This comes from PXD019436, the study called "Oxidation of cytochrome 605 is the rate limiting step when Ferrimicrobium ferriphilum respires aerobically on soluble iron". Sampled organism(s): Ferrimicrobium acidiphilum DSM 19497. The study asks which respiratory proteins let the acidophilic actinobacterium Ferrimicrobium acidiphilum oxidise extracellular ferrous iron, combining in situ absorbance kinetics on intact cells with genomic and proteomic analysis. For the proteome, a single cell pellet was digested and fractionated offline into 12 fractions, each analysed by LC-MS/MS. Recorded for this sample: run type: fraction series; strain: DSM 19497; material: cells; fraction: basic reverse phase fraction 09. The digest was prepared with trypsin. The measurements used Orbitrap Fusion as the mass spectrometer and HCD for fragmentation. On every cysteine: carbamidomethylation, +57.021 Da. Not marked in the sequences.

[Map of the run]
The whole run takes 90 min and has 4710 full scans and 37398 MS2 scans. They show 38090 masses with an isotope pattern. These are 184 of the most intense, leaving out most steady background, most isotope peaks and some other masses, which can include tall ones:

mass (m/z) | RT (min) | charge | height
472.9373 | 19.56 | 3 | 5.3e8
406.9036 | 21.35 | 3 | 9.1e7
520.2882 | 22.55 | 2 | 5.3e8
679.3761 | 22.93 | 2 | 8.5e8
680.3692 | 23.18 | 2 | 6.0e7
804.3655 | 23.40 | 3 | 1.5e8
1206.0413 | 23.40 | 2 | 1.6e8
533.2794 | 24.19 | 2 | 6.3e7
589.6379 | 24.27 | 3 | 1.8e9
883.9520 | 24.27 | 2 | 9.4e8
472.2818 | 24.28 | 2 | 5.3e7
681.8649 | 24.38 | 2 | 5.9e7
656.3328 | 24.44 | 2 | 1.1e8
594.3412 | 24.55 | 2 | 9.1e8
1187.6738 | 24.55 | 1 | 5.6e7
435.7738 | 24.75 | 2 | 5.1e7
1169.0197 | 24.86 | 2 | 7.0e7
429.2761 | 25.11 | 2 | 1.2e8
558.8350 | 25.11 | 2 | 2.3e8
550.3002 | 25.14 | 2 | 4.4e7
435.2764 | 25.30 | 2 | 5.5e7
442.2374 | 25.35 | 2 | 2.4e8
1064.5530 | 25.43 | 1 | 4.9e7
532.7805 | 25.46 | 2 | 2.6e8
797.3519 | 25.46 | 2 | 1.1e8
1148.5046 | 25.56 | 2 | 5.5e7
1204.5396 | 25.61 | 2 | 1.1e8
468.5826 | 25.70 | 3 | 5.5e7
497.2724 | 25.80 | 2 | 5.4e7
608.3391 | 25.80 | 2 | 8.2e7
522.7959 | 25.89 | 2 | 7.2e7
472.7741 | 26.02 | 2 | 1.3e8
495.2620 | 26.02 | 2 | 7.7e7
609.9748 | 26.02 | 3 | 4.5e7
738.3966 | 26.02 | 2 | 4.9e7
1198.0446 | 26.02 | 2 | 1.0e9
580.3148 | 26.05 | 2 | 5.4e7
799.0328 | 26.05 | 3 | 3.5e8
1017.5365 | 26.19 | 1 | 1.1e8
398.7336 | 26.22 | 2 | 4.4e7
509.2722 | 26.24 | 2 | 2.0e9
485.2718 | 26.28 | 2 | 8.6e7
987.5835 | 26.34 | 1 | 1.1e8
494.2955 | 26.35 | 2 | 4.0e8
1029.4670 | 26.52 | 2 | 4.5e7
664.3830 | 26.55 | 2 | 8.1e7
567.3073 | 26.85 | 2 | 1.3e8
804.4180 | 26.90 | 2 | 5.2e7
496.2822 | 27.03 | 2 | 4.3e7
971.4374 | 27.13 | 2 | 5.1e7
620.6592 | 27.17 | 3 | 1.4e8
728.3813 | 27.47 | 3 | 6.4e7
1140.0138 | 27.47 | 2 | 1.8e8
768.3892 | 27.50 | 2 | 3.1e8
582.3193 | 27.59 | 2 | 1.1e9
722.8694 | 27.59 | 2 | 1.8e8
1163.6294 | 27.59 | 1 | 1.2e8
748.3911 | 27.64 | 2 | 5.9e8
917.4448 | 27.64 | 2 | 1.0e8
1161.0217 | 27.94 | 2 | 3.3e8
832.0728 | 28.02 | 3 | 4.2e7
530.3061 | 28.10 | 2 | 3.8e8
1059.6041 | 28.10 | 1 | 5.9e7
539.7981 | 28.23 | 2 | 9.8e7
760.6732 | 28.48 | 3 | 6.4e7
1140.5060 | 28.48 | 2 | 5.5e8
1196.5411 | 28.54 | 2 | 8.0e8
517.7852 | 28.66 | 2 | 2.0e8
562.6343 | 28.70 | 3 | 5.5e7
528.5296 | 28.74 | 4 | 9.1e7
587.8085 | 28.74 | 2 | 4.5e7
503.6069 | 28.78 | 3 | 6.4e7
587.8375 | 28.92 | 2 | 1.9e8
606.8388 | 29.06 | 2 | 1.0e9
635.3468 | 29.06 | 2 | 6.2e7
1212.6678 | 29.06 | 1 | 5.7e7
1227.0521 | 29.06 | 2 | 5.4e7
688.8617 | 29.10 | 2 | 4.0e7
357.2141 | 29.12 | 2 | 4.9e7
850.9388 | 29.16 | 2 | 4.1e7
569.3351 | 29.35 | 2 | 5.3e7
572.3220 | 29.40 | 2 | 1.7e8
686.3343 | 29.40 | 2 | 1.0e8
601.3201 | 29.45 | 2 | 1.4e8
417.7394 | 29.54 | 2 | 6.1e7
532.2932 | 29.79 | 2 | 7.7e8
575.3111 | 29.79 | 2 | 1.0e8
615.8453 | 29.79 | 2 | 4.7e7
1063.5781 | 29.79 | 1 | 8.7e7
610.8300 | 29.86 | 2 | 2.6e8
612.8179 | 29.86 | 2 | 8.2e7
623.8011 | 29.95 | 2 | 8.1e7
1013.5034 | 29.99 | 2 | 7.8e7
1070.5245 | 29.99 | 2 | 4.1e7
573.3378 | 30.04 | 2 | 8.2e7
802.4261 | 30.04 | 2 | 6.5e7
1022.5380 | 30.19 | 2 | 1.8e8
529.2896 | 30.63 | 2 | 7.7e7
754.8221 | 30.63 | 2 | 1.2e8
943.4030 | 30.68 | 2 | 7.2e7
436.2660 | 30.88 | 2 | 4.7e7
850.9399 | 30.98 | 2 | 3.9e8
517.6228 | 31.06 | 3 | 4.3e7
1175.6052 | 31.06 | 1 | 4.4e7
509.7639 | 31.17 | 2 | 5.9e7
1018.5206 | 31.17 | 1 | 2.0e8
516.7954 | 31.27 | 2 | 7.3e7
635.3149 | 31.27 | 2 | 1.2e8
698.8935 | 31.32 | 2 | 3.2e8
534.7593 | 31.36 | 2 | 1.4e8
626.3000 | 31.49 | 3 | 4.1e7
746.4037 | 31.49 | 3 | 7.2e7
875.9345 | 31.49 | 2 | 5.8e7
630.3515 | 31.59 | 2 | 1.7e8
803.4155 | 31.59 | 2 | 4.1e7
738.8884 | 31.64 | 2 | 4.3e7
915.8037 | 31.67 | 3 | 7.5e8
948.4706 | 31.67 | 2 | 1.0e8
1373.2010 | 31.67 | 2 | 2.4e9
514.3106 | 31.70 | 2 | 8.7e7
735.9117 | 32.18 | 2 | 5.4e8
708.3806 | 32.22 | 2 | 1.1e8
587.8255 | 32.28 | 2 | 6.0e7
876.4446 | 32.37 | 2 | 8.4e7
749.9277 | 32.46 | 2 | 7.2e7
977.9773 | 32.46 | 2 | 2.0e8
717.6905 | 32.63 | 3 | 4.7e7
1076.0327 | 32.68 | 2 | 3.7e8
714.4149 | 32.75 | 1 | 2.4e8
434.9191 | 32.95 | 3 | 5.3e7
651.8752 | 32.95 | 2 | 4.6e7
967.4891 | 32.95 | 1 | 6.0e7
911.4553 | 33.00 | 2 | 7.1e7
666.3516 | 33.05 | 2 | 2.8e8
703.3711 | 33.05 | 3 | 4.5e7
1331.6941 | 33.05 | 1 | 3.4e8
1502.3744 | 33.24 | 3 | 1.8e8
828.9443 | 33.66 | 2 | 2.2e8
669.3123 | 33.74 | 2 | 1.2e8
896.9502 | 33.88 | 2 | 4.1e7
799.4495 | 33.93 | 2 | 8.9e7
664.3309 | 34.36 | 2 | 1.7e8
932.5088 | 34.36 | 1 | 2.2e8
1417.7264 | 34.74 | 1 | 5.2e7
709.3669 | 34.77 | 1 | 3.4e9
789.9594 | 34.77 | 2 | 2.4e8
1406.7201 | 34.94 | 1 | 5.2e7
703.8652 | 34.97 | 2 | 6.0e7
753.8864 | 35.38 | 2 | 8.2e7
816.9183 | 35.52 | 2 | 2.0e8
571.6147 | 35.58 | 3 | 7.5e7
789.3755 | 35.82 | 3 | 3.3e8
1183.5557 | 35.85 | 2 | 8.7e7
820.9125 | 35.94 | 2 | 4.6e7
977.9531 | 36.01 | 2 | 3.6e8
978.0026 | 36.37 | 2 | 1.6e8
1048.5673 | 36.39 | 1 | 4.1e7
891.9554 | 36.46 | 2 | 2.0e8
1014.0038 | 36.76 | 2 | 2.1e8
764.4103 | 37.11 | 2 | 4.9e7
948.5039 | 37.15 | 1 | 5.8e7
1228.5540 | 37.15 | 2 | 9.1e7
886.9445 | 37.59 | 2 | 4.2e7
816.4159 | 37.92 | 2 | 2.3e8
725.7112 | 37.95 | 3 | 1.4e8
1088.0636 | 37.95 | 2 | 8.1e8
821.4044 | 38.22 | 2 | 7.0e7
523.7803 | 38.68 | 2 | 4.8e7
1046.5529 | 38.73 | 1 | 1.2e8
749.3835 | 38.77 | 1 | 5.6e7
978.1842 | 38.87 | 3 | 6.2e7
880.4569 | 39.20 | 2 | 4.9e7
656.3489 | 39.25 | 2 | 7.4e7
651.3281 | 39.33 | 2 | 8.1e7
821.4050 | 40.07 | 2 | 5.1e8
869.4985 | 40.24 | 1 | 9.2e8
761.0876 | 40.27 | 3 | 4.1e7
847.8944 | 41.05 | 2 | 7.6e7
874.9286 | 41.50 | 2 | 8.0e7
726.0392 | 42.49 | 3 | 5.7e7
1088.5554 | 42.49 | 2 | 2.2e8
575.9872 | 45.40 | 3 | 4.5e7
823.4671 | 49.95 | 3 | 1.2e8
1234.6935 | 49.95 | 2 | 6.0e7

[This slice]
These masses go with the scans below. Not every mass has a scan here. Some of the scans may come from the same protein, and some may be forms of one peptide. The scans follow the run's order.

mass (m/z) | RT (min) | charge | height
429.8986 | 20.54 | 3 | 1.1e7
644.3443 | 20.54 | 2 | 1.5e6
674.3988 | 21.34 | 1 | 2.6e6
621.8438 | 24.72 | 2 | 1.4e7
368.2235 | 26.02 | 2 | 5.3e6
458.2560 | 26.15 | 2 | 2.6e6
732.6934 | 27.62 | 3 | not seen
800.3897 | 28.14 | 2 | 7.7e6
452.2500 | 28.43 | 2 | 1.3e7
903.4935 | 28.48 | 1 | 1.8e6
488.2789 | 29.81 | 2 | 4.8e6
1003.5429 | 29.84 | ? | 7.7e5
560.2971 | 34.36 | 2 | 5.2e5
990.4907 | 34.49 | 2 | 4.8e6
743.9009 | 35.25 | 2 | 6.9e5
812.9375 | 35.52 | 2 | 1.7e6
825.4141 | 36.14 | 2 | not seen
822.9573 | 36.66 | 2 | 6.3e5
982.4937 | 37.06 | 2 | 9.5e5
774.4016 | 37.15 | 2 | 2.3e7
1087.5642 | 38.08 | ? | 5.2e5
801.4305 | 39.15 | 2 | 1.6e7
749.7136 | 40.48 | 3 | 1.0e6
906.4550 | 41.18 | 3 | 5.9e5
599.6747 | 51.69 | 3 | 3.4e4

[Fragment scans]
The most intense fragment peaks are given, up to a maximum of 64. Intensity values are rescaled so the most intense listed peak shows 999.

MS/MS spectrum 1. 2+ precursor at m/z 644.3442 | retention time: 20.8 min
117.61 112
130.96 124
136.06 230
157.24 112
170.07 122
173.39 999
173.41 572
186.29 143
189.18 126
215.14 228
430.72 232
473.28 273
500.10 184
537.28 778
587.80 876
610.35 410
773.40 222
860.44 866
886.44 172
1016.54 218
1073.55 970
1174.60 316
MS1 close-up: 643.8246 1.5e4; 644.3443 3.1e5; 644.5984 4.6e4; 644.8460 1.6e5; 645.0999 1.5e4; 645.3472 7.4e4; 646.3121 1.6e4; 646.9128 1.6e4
Matched peaks:
mz,ion
473.28,y5
610.35,y6 +H
773.40,y7 +Y
860.44,y8 +S
430.72,y8²⁺
1016.54,y10 +GV
1073.55,y11 +G
537.28,y11²⁺
1174.60,y12 +T
587.80,y12²⁺
215.14,b2 +IT
886.44,b9
Potential peptides:
1. ITGGVSYHAVAGR - confident
From: DUF1634 domain-containing protein (FEAC_19260, A0A0D8FT74)

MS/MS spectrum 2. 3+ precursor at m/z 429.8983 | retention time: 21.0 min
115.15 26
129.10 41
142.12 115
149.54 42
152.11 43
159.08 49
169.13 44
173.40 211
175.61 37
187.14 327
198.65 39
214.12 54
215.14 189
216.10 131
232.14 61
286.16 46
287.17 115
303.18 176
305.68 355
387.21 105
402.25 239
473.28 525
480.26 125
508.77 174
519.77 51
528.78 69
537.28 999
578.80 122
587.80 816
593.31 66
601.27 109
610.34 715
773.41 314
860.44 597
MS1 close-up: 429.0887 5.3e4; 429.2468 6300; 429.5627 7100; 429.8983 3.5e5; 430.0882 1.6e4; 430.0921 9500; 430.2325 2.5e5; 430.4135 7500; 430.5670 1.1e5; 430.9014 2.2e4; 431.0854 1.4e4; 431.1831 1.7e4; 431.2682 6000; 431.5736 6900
The same neutral mass as scan 1, in a different charge state and at about the same time. Recurring here: scan 1's b2, y5, y6, y7, y8, y11²⁺ and y12²⁺.
Matched peaks:
mz,ion
232.14,y2 +GR
303.18,y3 +A
402.25,y4 +V
473.28,y5 +A
610.34,y6 +H
305.68,y6²⁺
773.41,y7 +Y
387.21,y7²⁺
860.44,y8 +S
480.26,y9²⁺ +V
508.77,y10²⁺ +G
537.28,y11²⁺ +G
587.80,y12²⁺ +T
215.14,b2 +IT
528.78,b11²⁺
286.16,y3-NH3
578.80,y12-H2O²⁺
519.77,b11-H2O²⁺
187.14,a2
159.08,int. TG
214.12,int. GGV
216.10,int. TGG
Potential peptides:
1. ITGGVSYHAVAGR - confident
From: DUF1634 domain-containing protein (FEAC_19260, A0A0D8FT74)

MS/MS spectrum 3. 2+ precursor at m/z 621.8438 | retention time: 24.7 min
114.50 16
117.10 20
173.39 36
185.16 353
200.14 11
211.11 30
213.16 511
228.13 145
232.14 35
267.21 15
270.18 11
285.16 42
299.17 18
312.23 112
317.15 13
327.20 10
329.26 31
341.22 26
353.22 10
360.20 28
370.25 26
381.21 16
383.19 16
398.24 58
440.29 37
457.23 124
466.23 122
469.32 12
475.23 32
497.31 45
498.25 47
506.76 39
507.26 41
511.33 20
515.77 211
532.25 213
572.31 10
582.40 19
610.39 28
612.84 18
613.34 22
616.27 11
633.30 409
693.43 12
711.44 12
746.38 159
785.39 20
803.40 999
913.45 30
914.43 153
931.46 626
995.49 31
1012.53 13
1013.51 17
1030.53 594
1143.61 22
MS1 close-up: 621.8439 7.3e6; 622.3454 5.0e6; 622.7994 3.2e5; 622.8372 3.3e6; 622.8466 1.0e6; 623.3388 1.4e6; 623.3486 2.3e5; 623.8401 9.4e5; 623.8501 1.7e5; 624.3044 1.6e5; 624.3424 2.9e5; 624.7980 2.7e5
Matched peaks:
mz,ion
232.14,y2 +GR
360.20,y3 +Q
475.23,y4 +N(deam)
532.25,y5 +G
633.30,y6 +T
317.15,y6²⁺
746.38,y7 +L
803.40,y8 +G
931.46,y9 +Q
466.23,y9²⁺
1030.53,y10 +V
515.77,y10²⁺
1143.61,y11 +I
572.31,y11²⁺
213.16,b2 +VI
312.23,b3 +V
440.29,b4 +Q
497.31,b5 +G
610.39,b6 +L
711.44,b7 +T
616.27,y6-NH3
785.39,y8-H2O
913.45,y9-H2O
914.43,y9-NH3
457.23,y9-H2O²⁺
1013.51,y10-NH3
506.76,y10-H2O²⁺
507.26,y10-NH3²⁺
693.43,b7-H2O
185.16,a2
469.32,a5
582.40,a6
612.84,prec-H2O²⁺
613.34,prec-NH3²⁺
200.14,int. VQ-CO
228.13,int. VQ
285.16,int. VQG
299.17,int. QGL
341.22,int. IVQ
398.24,int. IVQG
Potential peptides:
1. VIVQGLTGN(deam)QGR - fairly confident
2. VIVQGLTGNQ(deam)GR - doubtful
These differ only in where the modification sits.
From: Succinate--CoA ligase [ADP-forming] subunit alpha (sucD, A0A0D8FSZ0)

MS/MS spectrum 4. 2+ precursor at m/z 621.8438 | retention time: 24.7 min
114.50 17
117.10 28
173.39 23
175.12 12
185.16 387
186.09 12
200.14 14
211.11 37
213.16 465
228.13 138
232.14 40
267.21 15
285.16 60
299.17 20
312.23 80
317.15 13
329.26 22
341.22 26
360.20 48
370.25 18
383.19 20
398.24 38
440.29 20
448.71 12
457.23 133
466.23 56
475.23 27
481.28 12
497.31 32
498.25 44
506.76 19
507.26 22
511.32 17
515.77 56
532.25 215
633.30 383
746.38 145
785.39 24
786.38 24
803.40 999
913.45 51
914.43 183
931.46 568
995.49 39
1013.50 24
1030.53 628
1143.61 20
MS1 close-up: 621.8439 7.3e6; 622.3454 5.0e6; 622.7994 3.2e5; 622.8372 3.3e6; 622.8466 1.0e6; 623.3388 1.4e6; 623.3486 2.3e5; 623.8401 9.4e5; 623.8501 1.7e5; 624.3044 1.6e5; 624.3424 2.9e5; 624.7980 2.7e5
The same precursor as scan 3 and at about the same time. Shared peaks include that scan's y6²⁺, y7, y8, y9, y9²⁺, y10, y10²⁺ and y11.
Matched peaks:
mz,ion
175.12,y1 +R
232.14,y2 +G
360.20,y3 +Q
475.23,y4 +N(deam)
532.25,y5 +G
633.30,y6 +T
317.15,y6²⁺
746.38,y7 +L
803.40,y8 +G
931.46,y9 +Q
466.23,y9²⁺
1030.53,y10 +V
515.77,y10²⁺
1143.61,y11 +I
213.16,b2 +VI
312.23,b3 +V
440.29,b4 +Q
497.31,b5 +G
785.39,y8-H2O
786.38,y8-NH3
913.45,y9-H2O
914.43,y9-NH3
457.23,y9-H2O²⁺
1013.50,y10-NH3
506.76,y10-H2O²⁺
507.26,y10-NH3²⁺
185.16,a2
186.09,int. QG
200.14,int. VQ-CO
228.13,int. VQ
285.16,int. VQG
299.17,int. QGL
341.22,int. IVQ
398.24,int. IVQG
Potential peptides:
1. VIVQGLTGN(deam)QGR - fairly confident
2. VIVQGLTGNQ(deam)GR - doubtful
These differ only in where the modification sits.
From: Succinate--CoA ligase [ADP-forming] subunit alpha (sucD, A0A0D8FSZ0)

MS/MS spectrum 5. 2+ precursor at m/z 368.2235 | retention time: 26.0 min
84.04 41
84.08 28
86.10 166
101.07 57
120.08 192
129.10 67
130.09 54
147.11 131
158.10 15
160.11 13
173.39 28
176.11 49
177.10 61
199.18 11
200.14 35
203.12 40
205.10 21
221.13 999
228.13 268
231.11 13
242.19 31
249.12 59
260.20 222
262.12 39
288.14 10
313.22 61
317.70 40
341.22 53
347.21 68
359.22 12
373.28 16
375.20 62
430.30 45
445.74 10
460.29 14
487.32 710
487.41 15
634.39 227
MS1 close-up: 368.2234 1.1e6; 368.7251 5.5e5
Matched peaks:
mz,ion
147.11,y1 +K
260.20,y2 +I
373.28,y3 +I
430.30,y4 +G
487.32,y5 +G
634.39,y6 +F
317.70,y6²⁺
249.12,b2 +TF
129.10,y1-H2O
130.09,y1-NH3
242.19,y2-H2O
231.11,b2-H2O
288.14,b3-H2O
221.13,a2
359.22,prec-H2O²⁺
177.10,int. FG-CO
205.10,int. FG
228.13,int. GGI
262.12,int. FGG
341.22,int. GGII
375.20,int. FGGI
84.08,imm. K-NH3
86.10,imm. L/I
120.08,imm. F
Potential peptides:
1. TFGGIIK - confident
From: DUF1634 domain-containing protein (FEAC_19260, A0A0D8FT74)

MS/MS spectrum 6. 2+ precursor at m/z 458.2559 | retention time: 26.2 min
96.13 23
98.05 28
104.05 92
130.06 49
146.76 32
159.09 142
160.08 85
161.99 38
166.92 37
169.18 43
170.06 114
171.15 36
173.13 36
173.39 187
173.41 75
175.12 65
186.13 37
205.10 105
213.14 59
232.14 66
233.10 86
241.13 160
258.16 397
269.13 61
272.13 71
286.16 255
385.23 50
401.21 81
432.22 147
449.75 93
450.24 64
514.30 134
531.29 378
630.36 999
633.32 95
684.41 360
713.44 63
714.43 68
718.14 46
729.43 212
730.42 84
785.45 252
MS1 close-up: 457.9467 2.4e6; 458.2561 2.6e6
Matched peaks:
mz,ion
175.12,y1 +R
232.14,y2 +G
432.22,y4 +AE
531.29,y5 +V
630.36,y6 +V
729.43,y7 +V
286.16,b2 +WV
385.23,b3 +V
258.16,a2
449.75,prec-NH3²⁺
159.09,imm. W
Potential peptides:
1. WVVVAEGR - confident
From: Galactose-1-phosphate uridylyltransferase (galT, A0A0D8FXY7)

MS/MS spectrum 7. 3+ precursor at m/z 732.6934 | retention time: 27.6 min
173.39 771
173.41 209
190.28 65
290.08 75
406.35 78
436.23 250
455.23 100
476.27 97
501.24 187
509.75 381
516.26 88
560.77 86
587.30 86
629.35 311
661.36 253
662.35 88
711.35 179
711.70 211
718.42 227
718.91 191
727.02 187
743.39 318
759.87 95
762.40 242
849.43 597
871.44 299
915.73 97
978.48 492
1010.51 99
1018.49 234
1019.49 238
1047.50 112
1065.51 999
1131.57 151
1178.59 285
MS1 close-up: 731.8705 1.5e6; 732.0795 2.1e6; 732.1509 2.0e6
Matched peaks:
mz,ion
476.27,y4
661.36,y6 +GQ
762.40,y7 +T
849.43,y8 +S
978.48,y9 +E
1065.51,y10 +S
1178.59,y11 +L
516.26,b4
629.35,b5 +L
743.39,b6 +N
871.44,b7 +Q
436.23,b7²⁺
1018.49,b8 +M(ox)
509.75,b8²⁺
1131.57,b9 +L
1047.50,y10-H2O
501.24,b8-NH3²⁺
727.02,prec-NH3³⁺
1019.49,b8+i
Potential peptides:
1. MRDLLNQM(ox)LSESTGQTVEK - confident
From: ATP-dependent Clp protease proteolytic subunit (clpP, A0A0D8FXX7)

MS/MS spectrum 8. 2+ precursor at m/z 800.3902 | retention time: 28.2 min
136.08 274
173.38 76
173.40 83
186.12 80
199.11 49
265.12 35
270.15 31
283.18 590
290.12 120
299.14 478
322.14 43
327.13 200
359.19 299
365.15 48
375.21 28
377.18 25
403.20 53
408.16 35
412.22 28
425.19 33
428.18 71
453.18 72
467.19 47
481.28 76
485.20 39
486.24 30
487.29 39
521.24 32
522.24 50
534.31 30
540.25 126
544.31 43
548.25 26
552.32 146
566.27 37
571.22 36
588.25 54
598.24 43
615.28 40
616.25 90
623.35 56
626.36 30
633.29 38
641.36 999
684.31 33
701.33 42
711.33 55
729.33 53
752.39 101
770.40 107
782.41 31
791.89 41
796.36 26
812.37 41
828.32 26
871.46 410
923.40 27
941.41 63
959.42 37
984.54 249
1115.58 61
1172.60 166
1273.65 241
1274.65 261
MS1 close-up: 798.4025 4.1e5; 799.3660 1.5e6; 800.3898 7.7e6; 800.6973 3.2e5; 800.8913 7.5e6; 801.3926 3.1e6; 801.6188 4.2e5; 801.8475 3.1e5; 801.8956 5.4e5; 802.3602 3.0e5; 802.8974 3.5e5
Matched peaks:
mz,ion
359.19,y4
487.29,y5 +K
544.31,y6 +G
641.36,y7 +P
770.40,y8 +E
871.46,y9 +T
984.54,y10 +I
1115.58,y11 +M
1172.60,y12 +G
1273.65,y13 +T
327.13,b2 +YY
428.18,b3 +T
485.20,b4 +G
616.25,b5 +M
729.33,b6 +I
959.42,b8 +TE
623.35,y7-H2O
752.39,y8-H2O
467.19,b4-H2O
598.24,b5-H2O
711.33,b6-H2O
812.37,b7-H2O
941.41,b8-H2O
299.14,a2
588.25,a5
701.33,a6
186.12,int. GK
199.11,int. PT
265.12,int. YT
270.15,int. PTA
283.18,int. PGK
290.12,int. TGM
322.14,int. YTG
403.20,int. TGMI
412.22,int. EPGK
453.18,int. YTGM
481.28,int. PGKPT
552.32,int. PGKPTA
136.08,imm. Y
1274.65,y13+i
Potential peptides:
1. YYTGMITEPGKPTAA - confident
From: Receptor family ligand binding region (FEAC_17160, A0A0D8FU55)

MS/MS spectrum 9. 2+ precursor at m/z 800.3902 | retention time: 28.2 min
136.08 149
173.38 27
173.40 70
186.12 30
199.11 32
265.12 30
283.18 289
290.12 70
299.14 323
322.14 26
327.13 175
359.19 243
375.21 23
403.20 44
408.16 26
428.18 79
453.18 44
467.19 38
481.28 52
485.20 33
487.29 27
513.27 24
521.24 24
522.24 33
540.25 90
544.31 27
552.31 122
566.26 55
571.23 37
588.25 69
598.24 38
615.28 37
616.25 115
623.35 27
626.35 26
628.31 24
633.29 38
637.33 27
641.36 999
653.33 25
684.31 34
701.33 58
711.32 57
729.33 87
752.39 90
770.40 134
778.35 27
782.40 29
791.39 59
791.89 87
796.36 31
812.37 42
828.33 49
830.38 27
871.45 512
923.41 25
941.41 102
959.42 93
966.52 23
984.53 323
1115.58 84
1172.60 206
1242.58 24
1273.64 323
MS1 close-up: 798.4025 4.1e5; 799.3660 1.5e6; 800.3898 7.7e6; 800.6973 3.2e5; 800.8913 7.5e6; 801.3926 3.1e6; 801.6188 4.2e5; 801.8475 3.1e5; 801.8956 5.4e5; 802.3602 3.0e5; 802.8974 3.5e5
Same precursor as scan 8 and at about the same time. Shared peaks include that scan's y6, y7, y8, y9, y10, y11, y12 and y13.
Matched peaks:
mz,ion
359.19,y4
487.29,y5 +K
544.31,y6 +G
641.36,y7 +P
770.40,y8 +E
871.45,y9 +T
984.53,y10 +I
1115.58,y11 +M
1172.60,y12 +G
1273.64,y13 +T
637.33,y13²⁺
327.13,b2 +YY
428.18,b3 +T
485.20,b4 +G
616.25,b5 +M
729.33,b6 +I
830.38,b7 +T
959.42,b8 +E
623.35,y7-H2O
752.39,y8-H2O
966.52,y10-H2O
628.31,y13-H2O²⁺
467.19,b4-H2O
598.24,b5-H2O
711.32,b6-H2O
812.37,b7-H2O
941.41,b8-H2O
299.14,a2
588.25,a5
701.33,a6
791.39,prec-H2O²⁺
186.12,int. GK
199.11,int. PT
265.12,int. YT
283.18,int. PGK
290.12,int. TGM
322.14,int. YTG
403.20,int. TGMI
453.18,int. YTGM
481.28,int. PGKPT
552.31,int. PGKPTA
136.08,imm. Y
791.89,prec-H2O²⁺+i
Potential peptides:
1. YYTGMITEPGKPTAA - confident
From: Receptor family ligand binding region (FEAC_17160, A0A0D8FU55)

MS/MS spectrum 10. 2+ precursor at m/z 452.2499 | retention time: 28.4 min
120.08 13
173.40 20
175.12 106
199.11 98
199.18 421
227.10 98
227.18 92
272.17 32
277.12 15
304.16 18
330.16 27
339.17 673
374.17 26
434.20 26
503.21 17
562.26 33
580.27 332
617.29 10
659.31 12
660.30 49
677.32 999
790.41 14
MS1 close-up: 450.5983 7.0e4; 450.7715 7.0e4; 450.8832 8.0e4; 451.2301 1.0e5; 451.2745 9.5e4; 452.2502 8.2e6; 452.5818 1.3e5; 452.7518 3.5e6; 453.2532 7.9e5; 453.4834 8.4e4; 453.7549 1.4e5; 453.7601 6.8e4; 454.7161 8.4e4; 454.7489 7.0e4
Matched peaks:
mz,ion
175.12,y1 +R
304.16,y2 +E
580.27,y4 +EF
677.32,y5 +P
339.17,y5²⁺
790.41,y6 +L
227.18,b2 +LL
434.20,y3-NH3
562.26,y4-H2O
659.31,y5-H2O
660.30,y5-NH3
330.16,y5-H2O²⁺
199.18,a2
199.11,int. PE-CO
227.10,int. PE
277.12,int. EF
374.17,int. PEF
503.21,int. PEFE
120.08,imm. F
Potential peptides:
1. LLPEFER - confident
From: Alkyl hydroperoxide reductase subunit C (FEAC_13370, A0A0D8FU90)

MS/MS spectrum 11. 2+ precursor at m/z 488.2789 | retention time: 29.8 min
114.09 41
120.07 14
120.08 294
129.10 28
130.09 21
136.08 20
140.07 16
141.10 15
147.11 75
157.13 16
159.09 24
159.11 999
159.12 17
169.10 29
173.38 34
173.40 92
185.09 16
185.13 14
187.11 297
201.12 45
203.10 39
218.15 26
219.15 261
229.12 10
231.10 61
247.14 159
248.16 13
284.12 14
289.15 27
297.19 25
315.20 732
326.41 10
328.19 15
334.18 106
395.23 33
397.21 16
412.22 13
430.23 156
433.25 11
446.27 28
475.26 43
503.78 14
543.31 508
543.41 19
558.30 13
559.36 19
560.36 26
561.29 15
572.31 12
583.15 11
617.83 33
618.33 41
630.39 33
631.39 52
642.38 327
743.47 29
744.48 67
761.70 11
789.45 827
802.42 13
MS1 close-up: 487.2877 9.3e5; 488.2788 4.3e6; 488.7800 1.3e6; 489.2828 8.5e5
Matched peaks:
mz,ion
147.11,y1 +K
218.15,y2 +A
315.20,y3 +P
430.23,y4 +D
543.31,y5 +I
642.38,y6 +V
789.45,y7 +F
395.23,y7²⁺
187.11,b2 +SV
334.18,b3 +F
433.25,b4 +V
129.10,y1-H2O
130.09,y1-NH3
201.12,y2-NH3
297.19,y3-H2O
412.22,y4-H2O
169.10,b2-H2O
159.11,a2
219.15,int. VF-CO
229.12,int. ID
247.14,int. VF
284.12,int. DPA
328.19,int. VID
397.21,int. IDPA
475.26,int. FVID
120.08,imm. F
Potential peptides:
1. SVFVIDPAK - confident
From: Alkyl hydroperoxide reductase subunit C (FEAC_13370, A0A0D8FU90)

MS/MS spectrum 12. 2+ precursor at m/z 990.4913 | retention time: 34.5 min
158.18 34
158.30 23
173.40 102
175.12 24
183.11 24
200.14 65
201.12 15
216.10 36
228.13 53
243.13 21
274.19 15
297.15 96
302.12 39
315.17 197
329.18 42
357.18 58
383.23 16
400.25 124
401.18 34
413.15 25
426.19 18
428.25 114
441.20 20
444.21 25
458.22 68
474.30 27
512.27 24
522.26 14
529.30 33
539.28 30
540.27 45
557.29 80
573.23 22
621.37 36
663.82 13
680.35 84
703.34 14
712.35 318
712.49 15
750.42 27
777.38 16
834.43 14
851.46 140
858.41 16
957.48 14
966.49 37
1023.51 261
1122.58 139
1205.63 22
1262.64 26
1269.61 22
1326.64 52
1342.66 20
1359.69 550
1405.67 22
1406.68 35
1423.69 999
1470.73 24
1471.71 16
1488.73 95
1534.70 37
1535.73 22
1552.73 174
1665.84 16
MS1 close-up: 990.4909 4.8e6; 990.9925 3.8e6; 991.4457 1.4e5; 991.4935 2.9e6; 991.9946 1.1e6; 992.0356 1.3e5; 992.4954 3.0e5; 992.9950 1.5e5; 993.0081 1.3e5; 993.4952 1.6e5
Matched peaks:
mz,ion
175.12,y1 +R
274.19,y2 +V
474.30,y4 +SL
621.37,y5 +F
750.42,y6 +E
851.46,y7 +T
966.49,y8 +D
1023.51,y9 +G
1122.58,y10 +V
1269.61,y11 +M(ox)
1326.64,y12 +G
663.82,y12²⁺
1423.69,y13 +P
712.35,y13²⁺
1552.73,y14 +E
201.12,b2 +VT
315.17,b3 +N
428.25,b4 +I
557.29,b5 +E
858.41,b8 +PGM(ox)
957.48,b9 +V
834.43,y7-NH3
1262.64,y12-CH4SO
1359.69,y13-CH4SO
1405.67,y13-H2O
1406.68,y13-NH3
680.35,y13-CH4SO²⁺
703.34,y13-H2O²⁺
1488.73,y14-CH4SO
183.11,b2-H2O
297.15,b3-H2O
539.28,b5-H2O
540.27,b5-NH3
400.25,a4
529.30,a5
200.14,int. NI-CO
216.10,int. TN
228.13,int. NI
243.13,int. IE
302.12,int. PGM(ox)
329.18,int. TNI
357.18,int. NIE
401.18,int. PGM(ox)V
458.22,int. TNIE
573.23,int. PGM(ox)VGD
Potential peptides:
1. VTNIEPGM(ox)VGDTEFSLVR - confident
From: NADP-dependent 3-hydroxy acid dehydrogenase YdfG (ydfG, A0A0D8FRX9)

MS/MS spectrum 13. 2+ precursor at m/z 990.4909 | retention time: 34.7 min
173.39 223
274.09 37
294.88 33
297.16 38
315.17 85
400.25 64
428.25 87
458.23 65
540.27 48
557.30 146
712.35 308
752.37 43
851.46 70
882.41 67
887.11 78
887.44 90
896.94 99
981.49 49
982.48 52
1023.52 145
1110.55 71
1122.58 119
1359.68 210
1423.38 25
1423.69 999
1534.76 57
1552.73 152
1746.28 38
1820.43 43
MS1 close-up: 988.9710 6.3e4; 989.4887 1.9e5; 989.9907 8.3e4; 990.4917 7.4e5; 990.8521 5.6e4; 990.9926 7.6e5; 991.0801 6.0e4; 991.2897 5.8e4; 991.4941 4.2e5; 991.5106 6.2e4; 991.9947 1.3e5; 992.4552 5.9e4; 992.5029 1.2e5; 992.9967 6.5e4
Same precursor as scan 12 and at about the same time. Recurring here: that scan's b4, b5, y7, y9, y10, y13, y13²⁺ and y14.
Matched peaks:
mz,ion
851.46,y7
1023.52,y9 +GD
1122.58,y10 +V
1423.69,y13 +PGM(ox)
712.35,y13²⁺
1552.73,y14 +E
315.17,b3 +VTN
428.25,b4 +I
557.30,b5 +E
297.16,b3-H2O
540.27,b5-NH3
400.25,a4
981.49,prec-H2O²⁺
458.23,int. TNIE
Potential peptides:
1. VTNIEPGM(ox)VGDTEFSLVR - fairly confident
From: NADP-dependent 3-hydroxy acid dehydrogenase YdfG (ydfG, A0A0D8FRX9)

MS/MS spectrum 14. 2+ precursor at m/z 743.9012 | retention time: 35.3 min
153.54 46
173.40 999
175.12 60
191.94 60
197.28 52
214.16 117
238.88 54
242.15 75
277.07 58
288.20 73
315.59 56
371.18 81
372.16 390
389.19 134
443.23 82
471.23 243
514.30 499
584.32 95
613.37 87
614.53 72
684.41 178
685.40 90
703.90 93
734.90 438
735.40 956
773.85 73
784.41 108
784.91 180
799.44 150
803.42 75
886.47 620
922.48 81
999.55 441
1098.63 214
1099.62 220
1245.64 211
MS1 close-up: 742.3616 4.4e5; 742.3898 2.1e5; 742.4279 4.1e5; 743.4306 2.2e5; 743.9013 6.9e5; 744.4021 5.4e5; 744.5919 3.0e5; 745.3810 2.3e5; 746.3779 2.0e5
Matched peaks:
mz,ion
175.12,y1 +R
288.20,y2 +L
514.30,y4 +PE
613.37,y5 +V
684.41,y6 +A
799.44,y7 +D
886.47,y8 +S
999.55,y9 +L
1098.63,y10 +V
1245.64,y11 +M(ox)
242.15,b2 +QL
389.19,b3 +M(ox)
371.18,b3-H2O
372.16,b3-NH3
471.23,b4-NH3
584.32,b5-NH3
214.16,a2
734.90,prec-H2O²⁺
735.40,prec-NH3²⁺
1099.62,y10+i
Potential peptides:
1. QLM(ox)VLSDAVPELR - confident
From: Uncharacterized protein (FEAC_17130, A0A0D8FTN6)

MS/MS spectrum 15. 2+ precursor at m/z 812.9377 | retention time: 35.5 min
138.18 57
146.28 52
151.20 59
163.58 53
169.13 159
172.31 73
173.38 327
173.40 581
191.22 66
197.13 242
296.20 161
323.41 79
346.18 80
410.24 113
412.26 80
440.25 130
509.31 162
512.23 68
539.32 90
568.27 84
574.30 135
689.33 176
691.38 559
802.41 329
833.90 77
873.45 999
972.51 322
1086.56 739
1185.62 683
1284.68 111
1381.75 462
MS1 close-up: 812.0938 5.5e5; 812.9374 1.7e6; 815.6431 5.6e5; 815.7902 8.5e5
Matched peaks:
mz,ion
346.18,y3 +NGR
574.30,y5 +EV
689.33,y6 +D
802.41,y7 +L
873.45,y8 +A
972.51,y9 +V
1086.56,y10 +N
1185.62,y11 +V
1284.68,y12 +V
1381.75,y13 +P
691.38,y13²⁺
440.25,b5
539.32,b6 +V
169.13,int. VP-CO
197.13,int. VP
296.20,int. VPV
410.24,int. PVVN
509.31,int. PVVNV
Potential peptides:
1. SGVPVVNVALDEVNGR - confident
From: ANTAR domain protein (FEAC_27820, A0A0D8FQD6)

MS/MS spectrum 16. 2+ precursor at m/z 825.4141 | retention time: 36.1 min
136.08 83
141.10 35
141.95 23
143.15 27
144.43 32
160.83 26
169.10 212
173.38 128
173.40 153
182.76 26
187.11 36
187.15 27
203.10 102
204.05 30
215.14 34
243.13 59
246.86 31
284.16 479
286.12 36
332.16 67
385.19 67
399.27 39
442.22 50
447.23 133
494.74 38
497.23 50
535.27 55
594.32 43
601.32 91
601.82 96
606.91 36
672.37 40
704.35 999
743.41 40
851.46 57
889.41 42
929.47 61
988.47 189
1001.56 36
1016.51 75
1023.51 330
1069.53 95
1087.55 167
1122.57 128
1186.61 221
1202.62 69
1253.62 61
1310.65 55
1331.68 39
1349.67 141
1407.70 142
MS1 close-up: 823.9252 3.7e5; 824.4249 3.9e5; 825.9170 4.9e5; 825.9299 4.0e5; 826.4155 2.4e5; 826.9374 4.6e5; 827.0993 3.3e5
Compared with scan 13, the neutral mass is about 330.15 Da lighter. Recurring here: scan 13's y7, y9 and y10.
Matched peaks:
mz,ion
851.46,y7
1023.51,y9 +GD
1122.57,y10 +V
1253.62,y11 +M
1310.65,y12 +G
1407.70,y13 +P
704.35,y13²⁺
243.13,b2 +IE
215.14,a2
286.12,int. PGM
385.19,int. PGMV
Potential peptides:
1. IEPGMVGDTEFSLVR - fairly confident
From: NADP-dependent 3-hydroxy acid dehydrogenase YdfG (ydfG, A0A0D8FRX9)

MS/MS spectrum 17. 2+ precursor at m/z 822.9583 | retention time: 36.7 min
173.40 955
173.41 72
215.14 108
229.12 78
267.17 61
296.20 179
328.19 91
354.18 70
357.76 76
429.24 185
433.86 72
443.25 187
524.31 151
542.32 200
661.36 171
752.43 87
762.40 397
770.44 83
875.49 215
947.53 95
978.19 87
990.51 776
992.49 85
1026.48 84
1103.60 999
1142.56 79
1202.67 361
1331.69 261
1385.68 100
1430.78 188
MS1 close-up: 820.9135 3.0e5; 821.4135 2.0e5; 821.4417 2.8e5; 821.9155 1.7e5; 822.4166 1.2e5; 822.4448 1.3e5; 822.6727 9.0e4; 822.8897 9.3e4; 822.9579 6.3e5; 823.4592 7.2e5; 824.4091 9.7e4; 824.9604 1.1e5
Matched peaks:
mz,ion
661.36,y6
762.40,y7 +T
875.49,y8 +I
990.51,y9 +D
1103.60,y10 +L
1202.67,y11 +V
1331.69,y12 +Q(deam)
1430.78,y13 +V
215.14,b2 +IT
443.25,b4 +VQ(deam)
542.32,b5 +V
429.24,y8-H2O²⁺
296.20,b3-H2O
524.31,b5-H2O
752.43,b7-H2O
229.12,int. VQ(deam)
328.19,int. VQ(deam)V
Potential peptides:
1. ITVQ(deam)VLDITDSQAIK - confident
From: NADP-dependent 3-hydroxy acid dehydrogenase YdfG (ydfG, A0A0D8FRX9)

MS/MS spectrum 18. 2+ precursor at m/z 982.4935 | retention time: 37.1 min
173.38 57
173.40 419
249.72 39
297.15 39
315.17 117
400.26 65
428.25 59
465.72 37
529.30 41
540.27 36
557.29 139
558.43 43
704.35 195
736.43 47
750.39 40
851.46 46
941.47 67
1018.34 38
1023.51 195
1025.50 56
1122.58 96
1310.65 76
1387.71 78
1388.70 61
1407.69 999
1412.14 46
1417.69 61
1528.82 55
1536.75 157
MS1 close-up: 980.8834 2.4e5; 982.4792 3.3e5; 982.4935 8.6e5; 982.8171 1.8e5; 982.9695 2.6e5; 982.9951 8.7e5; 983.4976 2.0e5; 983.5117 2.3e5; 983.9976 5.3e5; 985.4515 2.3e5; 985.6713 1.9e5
Compared with scan 13, the neutral mass is about 15.99 Da lighter. Shared peaks include that scan's b3, b4, b5, y7, y9 and y10. Moved by the same mass, divided by the ion's charge: scan 13's y13 to 1407.69, y13²⁺ to 704.35, y14 to 1536.75.
Matched peaks:
mz,ion
851.46,y7
1023.51,y9 +GD
1122.58,y10 +V
1310.65,y12 +GM
1407.69,y13 +P
704.35,y13²⁺
1536.75,y14 +E
315.17,b3 +VTN
428.25,b4 +I
557.29,b5 +E
941.47,b9
297.15,b3-H2O
540.27,b5-NH3
400.26,a4
529.30,a5
Potential peptides:
1. VTNIEPGMVGDTEFSLVR - fairly confident
From: NADP-dependent 3-hydroxy acid dehydrogenase YdfG (ydfG, A0A0D8FRX9)

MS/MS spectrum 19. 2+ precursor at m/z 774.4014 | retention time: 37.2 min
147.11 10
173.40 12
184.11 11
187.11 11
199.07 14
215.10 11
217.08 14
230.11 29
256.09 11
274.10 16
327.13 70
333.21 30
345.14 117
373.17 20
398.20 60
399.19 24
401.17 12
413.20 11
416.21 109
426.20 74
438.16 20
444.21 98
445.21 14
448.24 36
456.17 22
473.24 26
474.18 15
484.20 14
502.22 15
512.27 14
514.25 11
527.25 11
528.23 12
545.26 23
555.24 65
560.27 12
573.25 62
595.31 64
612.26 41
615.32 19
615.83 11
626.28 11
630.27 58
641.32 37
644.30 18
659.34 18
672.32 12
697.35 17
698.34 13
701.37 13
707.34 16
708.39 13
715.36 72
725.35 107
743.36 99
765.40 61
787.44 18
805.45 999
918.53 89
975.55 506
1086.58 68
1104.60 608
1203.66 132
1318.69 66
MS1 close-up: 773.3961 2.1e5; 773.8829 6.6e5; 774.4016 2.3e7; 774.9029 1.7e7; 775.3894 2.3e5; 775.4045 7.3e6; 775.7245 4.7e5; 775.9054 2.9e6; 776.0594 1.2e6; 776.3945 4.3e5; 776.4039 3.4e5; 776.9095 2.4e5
Matched peaks:
mz,ion
147.11,y1 +K
333.21,y3 +SV
448.24,y4 +D
595.31,y5 +F
708.39,y6 +I
805.45,y7 +P
918.53,y8 +I
975.55,y9 +G
1104.60,y10 +E
1203.66,y11 +V
1318.69,y12 +D
230.11,b3 +AGT
345.14,b4 +D
444.21,b5 +V
573.25,b6 +E
630.27,b7 +G
743.36,b8 +I
787.44,y7-H2O
1086.58,y10-H2O
701.37,y13-H2O²⁺
327.13,b4-H2O
426.20,b5-H2O
555.24,b6-H2O
612.26,b7-H2O
725.35,b8-H2O
416.21,a5
545.26,a6
715.36,a8
765.40,prec-H2O²⁺
187.11,int. SV
199.07,int. TD-H2O
215.10,int. DV
217.08,int. TD
256.09,int. GTD-H2O
274.10,int. GTD
373.17,int. GTDV
401.17,int. DVEG
473.24,int. PIFD
560.27,int. PIFDS
659.34,int. PIFDSV
Potential peptides:
1. AGTDVEGIPIFDSVK - confident
From: Succinate--CoA ligase [ADP-forming] subunit alpha (sucD, A0A0D8FSZ0)

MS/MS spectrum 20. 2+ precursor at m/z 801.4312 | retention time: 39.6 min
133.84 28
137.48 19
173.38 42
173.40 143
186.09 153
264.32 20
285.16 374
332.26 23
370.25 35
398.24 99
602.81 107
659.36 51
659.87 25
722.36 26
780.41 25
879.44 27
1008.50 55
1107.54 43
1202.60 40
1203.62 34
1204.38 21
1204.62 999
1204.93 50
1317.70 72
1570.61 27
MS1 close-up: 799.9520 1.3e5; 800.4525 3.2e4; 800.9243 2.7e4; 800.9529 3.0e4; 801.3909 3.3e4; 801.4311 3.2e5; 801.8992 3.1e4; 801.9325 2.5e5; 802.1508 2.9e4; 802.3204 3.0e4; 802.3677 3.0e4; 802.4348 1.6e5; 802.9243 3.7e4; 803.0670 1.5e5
Matched peaks:
mz,ion
1008.50,y8
1204.62,y10 +PV
602.81,y10²⁺
1317.70,y11 +I
659.36,y11²⁺
186.09,b2 +GQ
285.16,b3 +V
398.24,b4 +I
370.25,a4
Potential peptides:
1. GQVIPVEVTIFEDR - fairly confident
From: Large ribosomal subunit protein uL11 (rplK, A0A0D8FX04)

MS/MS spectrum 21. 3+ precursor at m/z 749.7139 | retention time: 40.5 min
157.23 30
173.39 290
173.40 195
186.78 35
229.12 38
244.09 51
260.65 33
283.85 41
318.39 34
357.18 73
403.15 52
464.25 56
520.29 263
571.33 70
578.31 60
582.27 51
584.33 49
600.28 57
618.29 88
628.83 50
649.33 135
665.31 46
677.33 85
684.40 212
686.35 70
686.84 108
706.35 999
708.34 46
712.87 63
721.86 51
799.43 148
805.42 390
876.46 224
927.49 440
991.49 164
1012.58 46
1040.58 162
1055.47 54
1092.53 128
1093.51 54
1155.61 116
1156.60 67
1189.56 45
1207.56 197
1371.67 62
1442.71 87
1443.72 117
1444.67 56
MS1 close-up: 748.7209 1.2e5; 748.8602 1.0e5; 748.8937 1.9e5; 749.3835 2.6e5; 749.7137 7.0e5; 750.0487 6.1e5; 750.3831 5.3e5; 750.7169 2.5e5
Matched peaks:
mz,ion
520.29,y4
260.65,y4²⁺
649.33,y5 +E
706.35,y6 +G
805.42,y7 +V
876.46,y8 +A
991.49,y9 +D
1092.53,y10 +T
1207.56,y11 +D
571.33,b5
684.40,b6 +I
799.43,b7 +D
927.49,b8 +Q
464.25,b8²⁺
1040.58,b9 +I
1155.61,b10 +D
578.31,b10²⁺
628.83,b11²⁺ +T
1371.67,b12 +D
686.35,b12²⁺
1442.71,b13 +A
721.86,b13²⁺
1189.56,y11-H2O
677.33,b12-H2O²⁺
712.87,b13-H2O²⁺
1012.58,a9
229.12,int. ID
244.09,int. DQ
357.18,int. IDQ
403.15,int. DTDA
686.84,b12²⁺+i
Potential peptides:
1. SLRDVIDQIDTDAVGEPTFR - confident
From: ATP-binding protein (FEAC_20570, A0A0D8FSE7)

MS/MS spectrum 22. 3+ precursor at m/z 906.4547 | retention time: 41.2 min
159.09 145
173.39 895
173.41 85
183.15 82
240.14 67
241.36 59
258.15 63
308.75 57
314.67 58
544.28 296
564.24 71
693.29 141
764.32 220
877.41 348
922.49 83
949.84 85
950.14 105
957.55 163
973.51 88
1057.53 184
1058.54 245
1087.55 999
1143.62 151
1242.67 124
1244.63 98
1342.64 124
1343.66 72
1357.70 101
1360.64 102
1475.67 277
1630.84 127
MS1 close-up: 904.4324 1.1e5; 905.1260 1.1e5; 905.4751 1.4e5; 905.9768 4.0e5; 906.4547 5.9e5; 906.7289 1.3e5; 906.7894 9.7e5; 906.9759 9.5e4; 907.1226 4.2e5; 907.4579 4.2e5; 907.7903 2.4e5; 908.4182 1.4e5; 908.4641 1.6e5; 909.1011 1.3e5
Matched peaks:
mz,ion
564.24,y4
693.29,y5 +E
764.32,y6 +A
877.41,y7 +L
1087.55,y9 +PI
544.28,y9²⁺
1360.64,y12 +GSE
1475.67,y13 +D
957.55,b9
1143.62,b10 +W
1357.70,b12 +VD
1630.84,b15 +GSE
1342.64,y12-H2O
159.09,imm. W
Potential peptides:
1. VAKPIGDIYWVDGSEPILAEMEER - fairly confident
From: Phytochrome-like protein cph2 (cph22, A0A0D8FT54)

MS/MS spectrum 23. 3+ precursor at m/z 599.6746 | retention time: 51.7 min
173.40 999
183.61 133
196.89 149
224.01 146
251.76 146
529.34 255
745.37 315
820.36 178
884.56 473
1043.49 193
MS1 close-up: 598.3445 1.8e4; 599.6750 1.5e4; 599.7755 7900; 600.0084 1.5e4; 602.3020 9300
Matched peaks:
mz,ion
529.34,y4
884.56,y7 +ELL
745.37,b6
Potential peptides:
1. IPCLFNPAELLLQLR - tentative
From: LysM domain protein (FEAC_27610, A0A0D8FQV6), if the peptide is right

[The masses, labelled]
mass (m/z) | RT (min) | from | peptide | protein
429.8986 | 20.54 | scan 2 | ITGGVSYHAVAGR | DUF1634 domain-containing protein (A0A0D8FT74)
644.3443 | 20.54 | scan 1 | ITGGVSYHAVAGR | DUF1634 domain-containing protein (A0A0D8FT74)
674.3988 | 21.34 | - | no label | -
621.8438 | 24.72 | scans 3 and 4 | VIVQGLTGN(deam)QGR (site uncertain) | sucD
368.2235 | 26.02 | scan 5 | TFGGIIK | DUF1634 domain-containing protein (A0A0D8FT74)
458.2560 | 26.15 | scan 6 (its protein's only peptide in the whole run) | WVVVAEGR | galT (rests on one peptide)
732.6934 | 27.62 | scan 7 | MRDLLNQM(ox)LSESTGQTVEK | clpP
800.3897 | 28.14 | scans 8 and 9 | YYTGMITEPGKPTAA | Receptor family ligand binding region (A0A0D8FU55)
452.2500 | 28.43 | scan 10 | LLPEFER | Alkyl hydroperoxide reductase subunit C (A0A0D8FU90)
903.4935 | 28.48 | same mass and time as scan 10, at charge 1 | LLPEFER | Alkyl hydroperoxide reductase subunit C (A0A0D8FU90)
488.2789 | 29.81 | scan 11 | SVFVIDPAK | Alkyl hydroperoxide reductase subunit C (A0A0D8FU90)
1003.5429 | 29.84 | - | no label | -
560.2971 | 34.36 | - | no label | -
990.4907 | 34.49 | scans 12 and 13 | VTNIEPGM(ox)VGDTEFSLVR | ydfG
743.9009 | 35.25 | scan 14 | QLM(ox)VLSDAVPELR | Uncharacterized protein (A0A0D8FTN6)
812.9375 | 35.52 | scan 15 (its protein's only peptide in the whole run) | SGVPVVNVALDEVNGR | ANTAR domain protein (A0A0D8FQD6) (rests on one peptide)
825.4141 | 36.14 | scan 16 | IEPGMVGDTEFSLVR | ydfG
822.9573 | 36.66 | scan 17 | ITVQ(deam)VLDITDSQAIK | ydfG
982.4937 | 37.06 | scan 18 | VTNIEPGMVGDTEFSLVR | ydfG
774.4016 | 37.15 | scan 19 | AGTDVEGIPIFDSVK | sucD
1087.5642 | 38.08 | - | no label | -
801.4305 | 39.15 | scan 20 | GQVIPVEVTIFEDR | rplK
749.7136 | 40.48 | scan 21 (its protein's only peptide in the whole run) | SLRDVIDQIDTDAVGEPTFR | ATP-binding protein (A0A0D8FSE7) (rests on one peptide)
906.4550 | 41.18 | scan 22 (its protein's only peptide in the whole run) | VAKPIGDIYWVDGSEPILAEMEER | cph22 (rests on one peptide)
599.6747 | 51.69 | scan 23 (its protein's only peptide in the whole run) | IPCLFNPAELLLQLR (uncertain) | LysM domain protein (A0A0D8FQV6), if the peptide is right (rests on one peptide)

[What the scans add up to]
- Scans 1, 2 and 5: 2 peptides of DUF1634 domain-containing protein (FEAC_19260, A0A0D8FT74). These scans cover residues 57-69 and 76-82 of its 146 residues.
- Scans 3, 4 and 19: 2 peptides of Succinate--CoA ligase [ADP-forming] subunit alpha (sucD, A0A0D8FSZ0). These scans cover residues 11-22 and 44-58 of its 294 residues.
- Scans 10 and 11: 2 peptides of Alkyl hydroperoxide reductase subunit C (FEAC_13370, A0A0D8FU90). These scans cover residues 54-60 and 122-130 of its 209 residues.
- Scans 12, 13, 16, 17 and 18: 3 peptides of NADP-dependent 3-hydroxy acid dehydrogenase YdfG (ydfG, A0A0D8FRX9). These scans cover residues 49-63 and 169-186 of its 245 residues.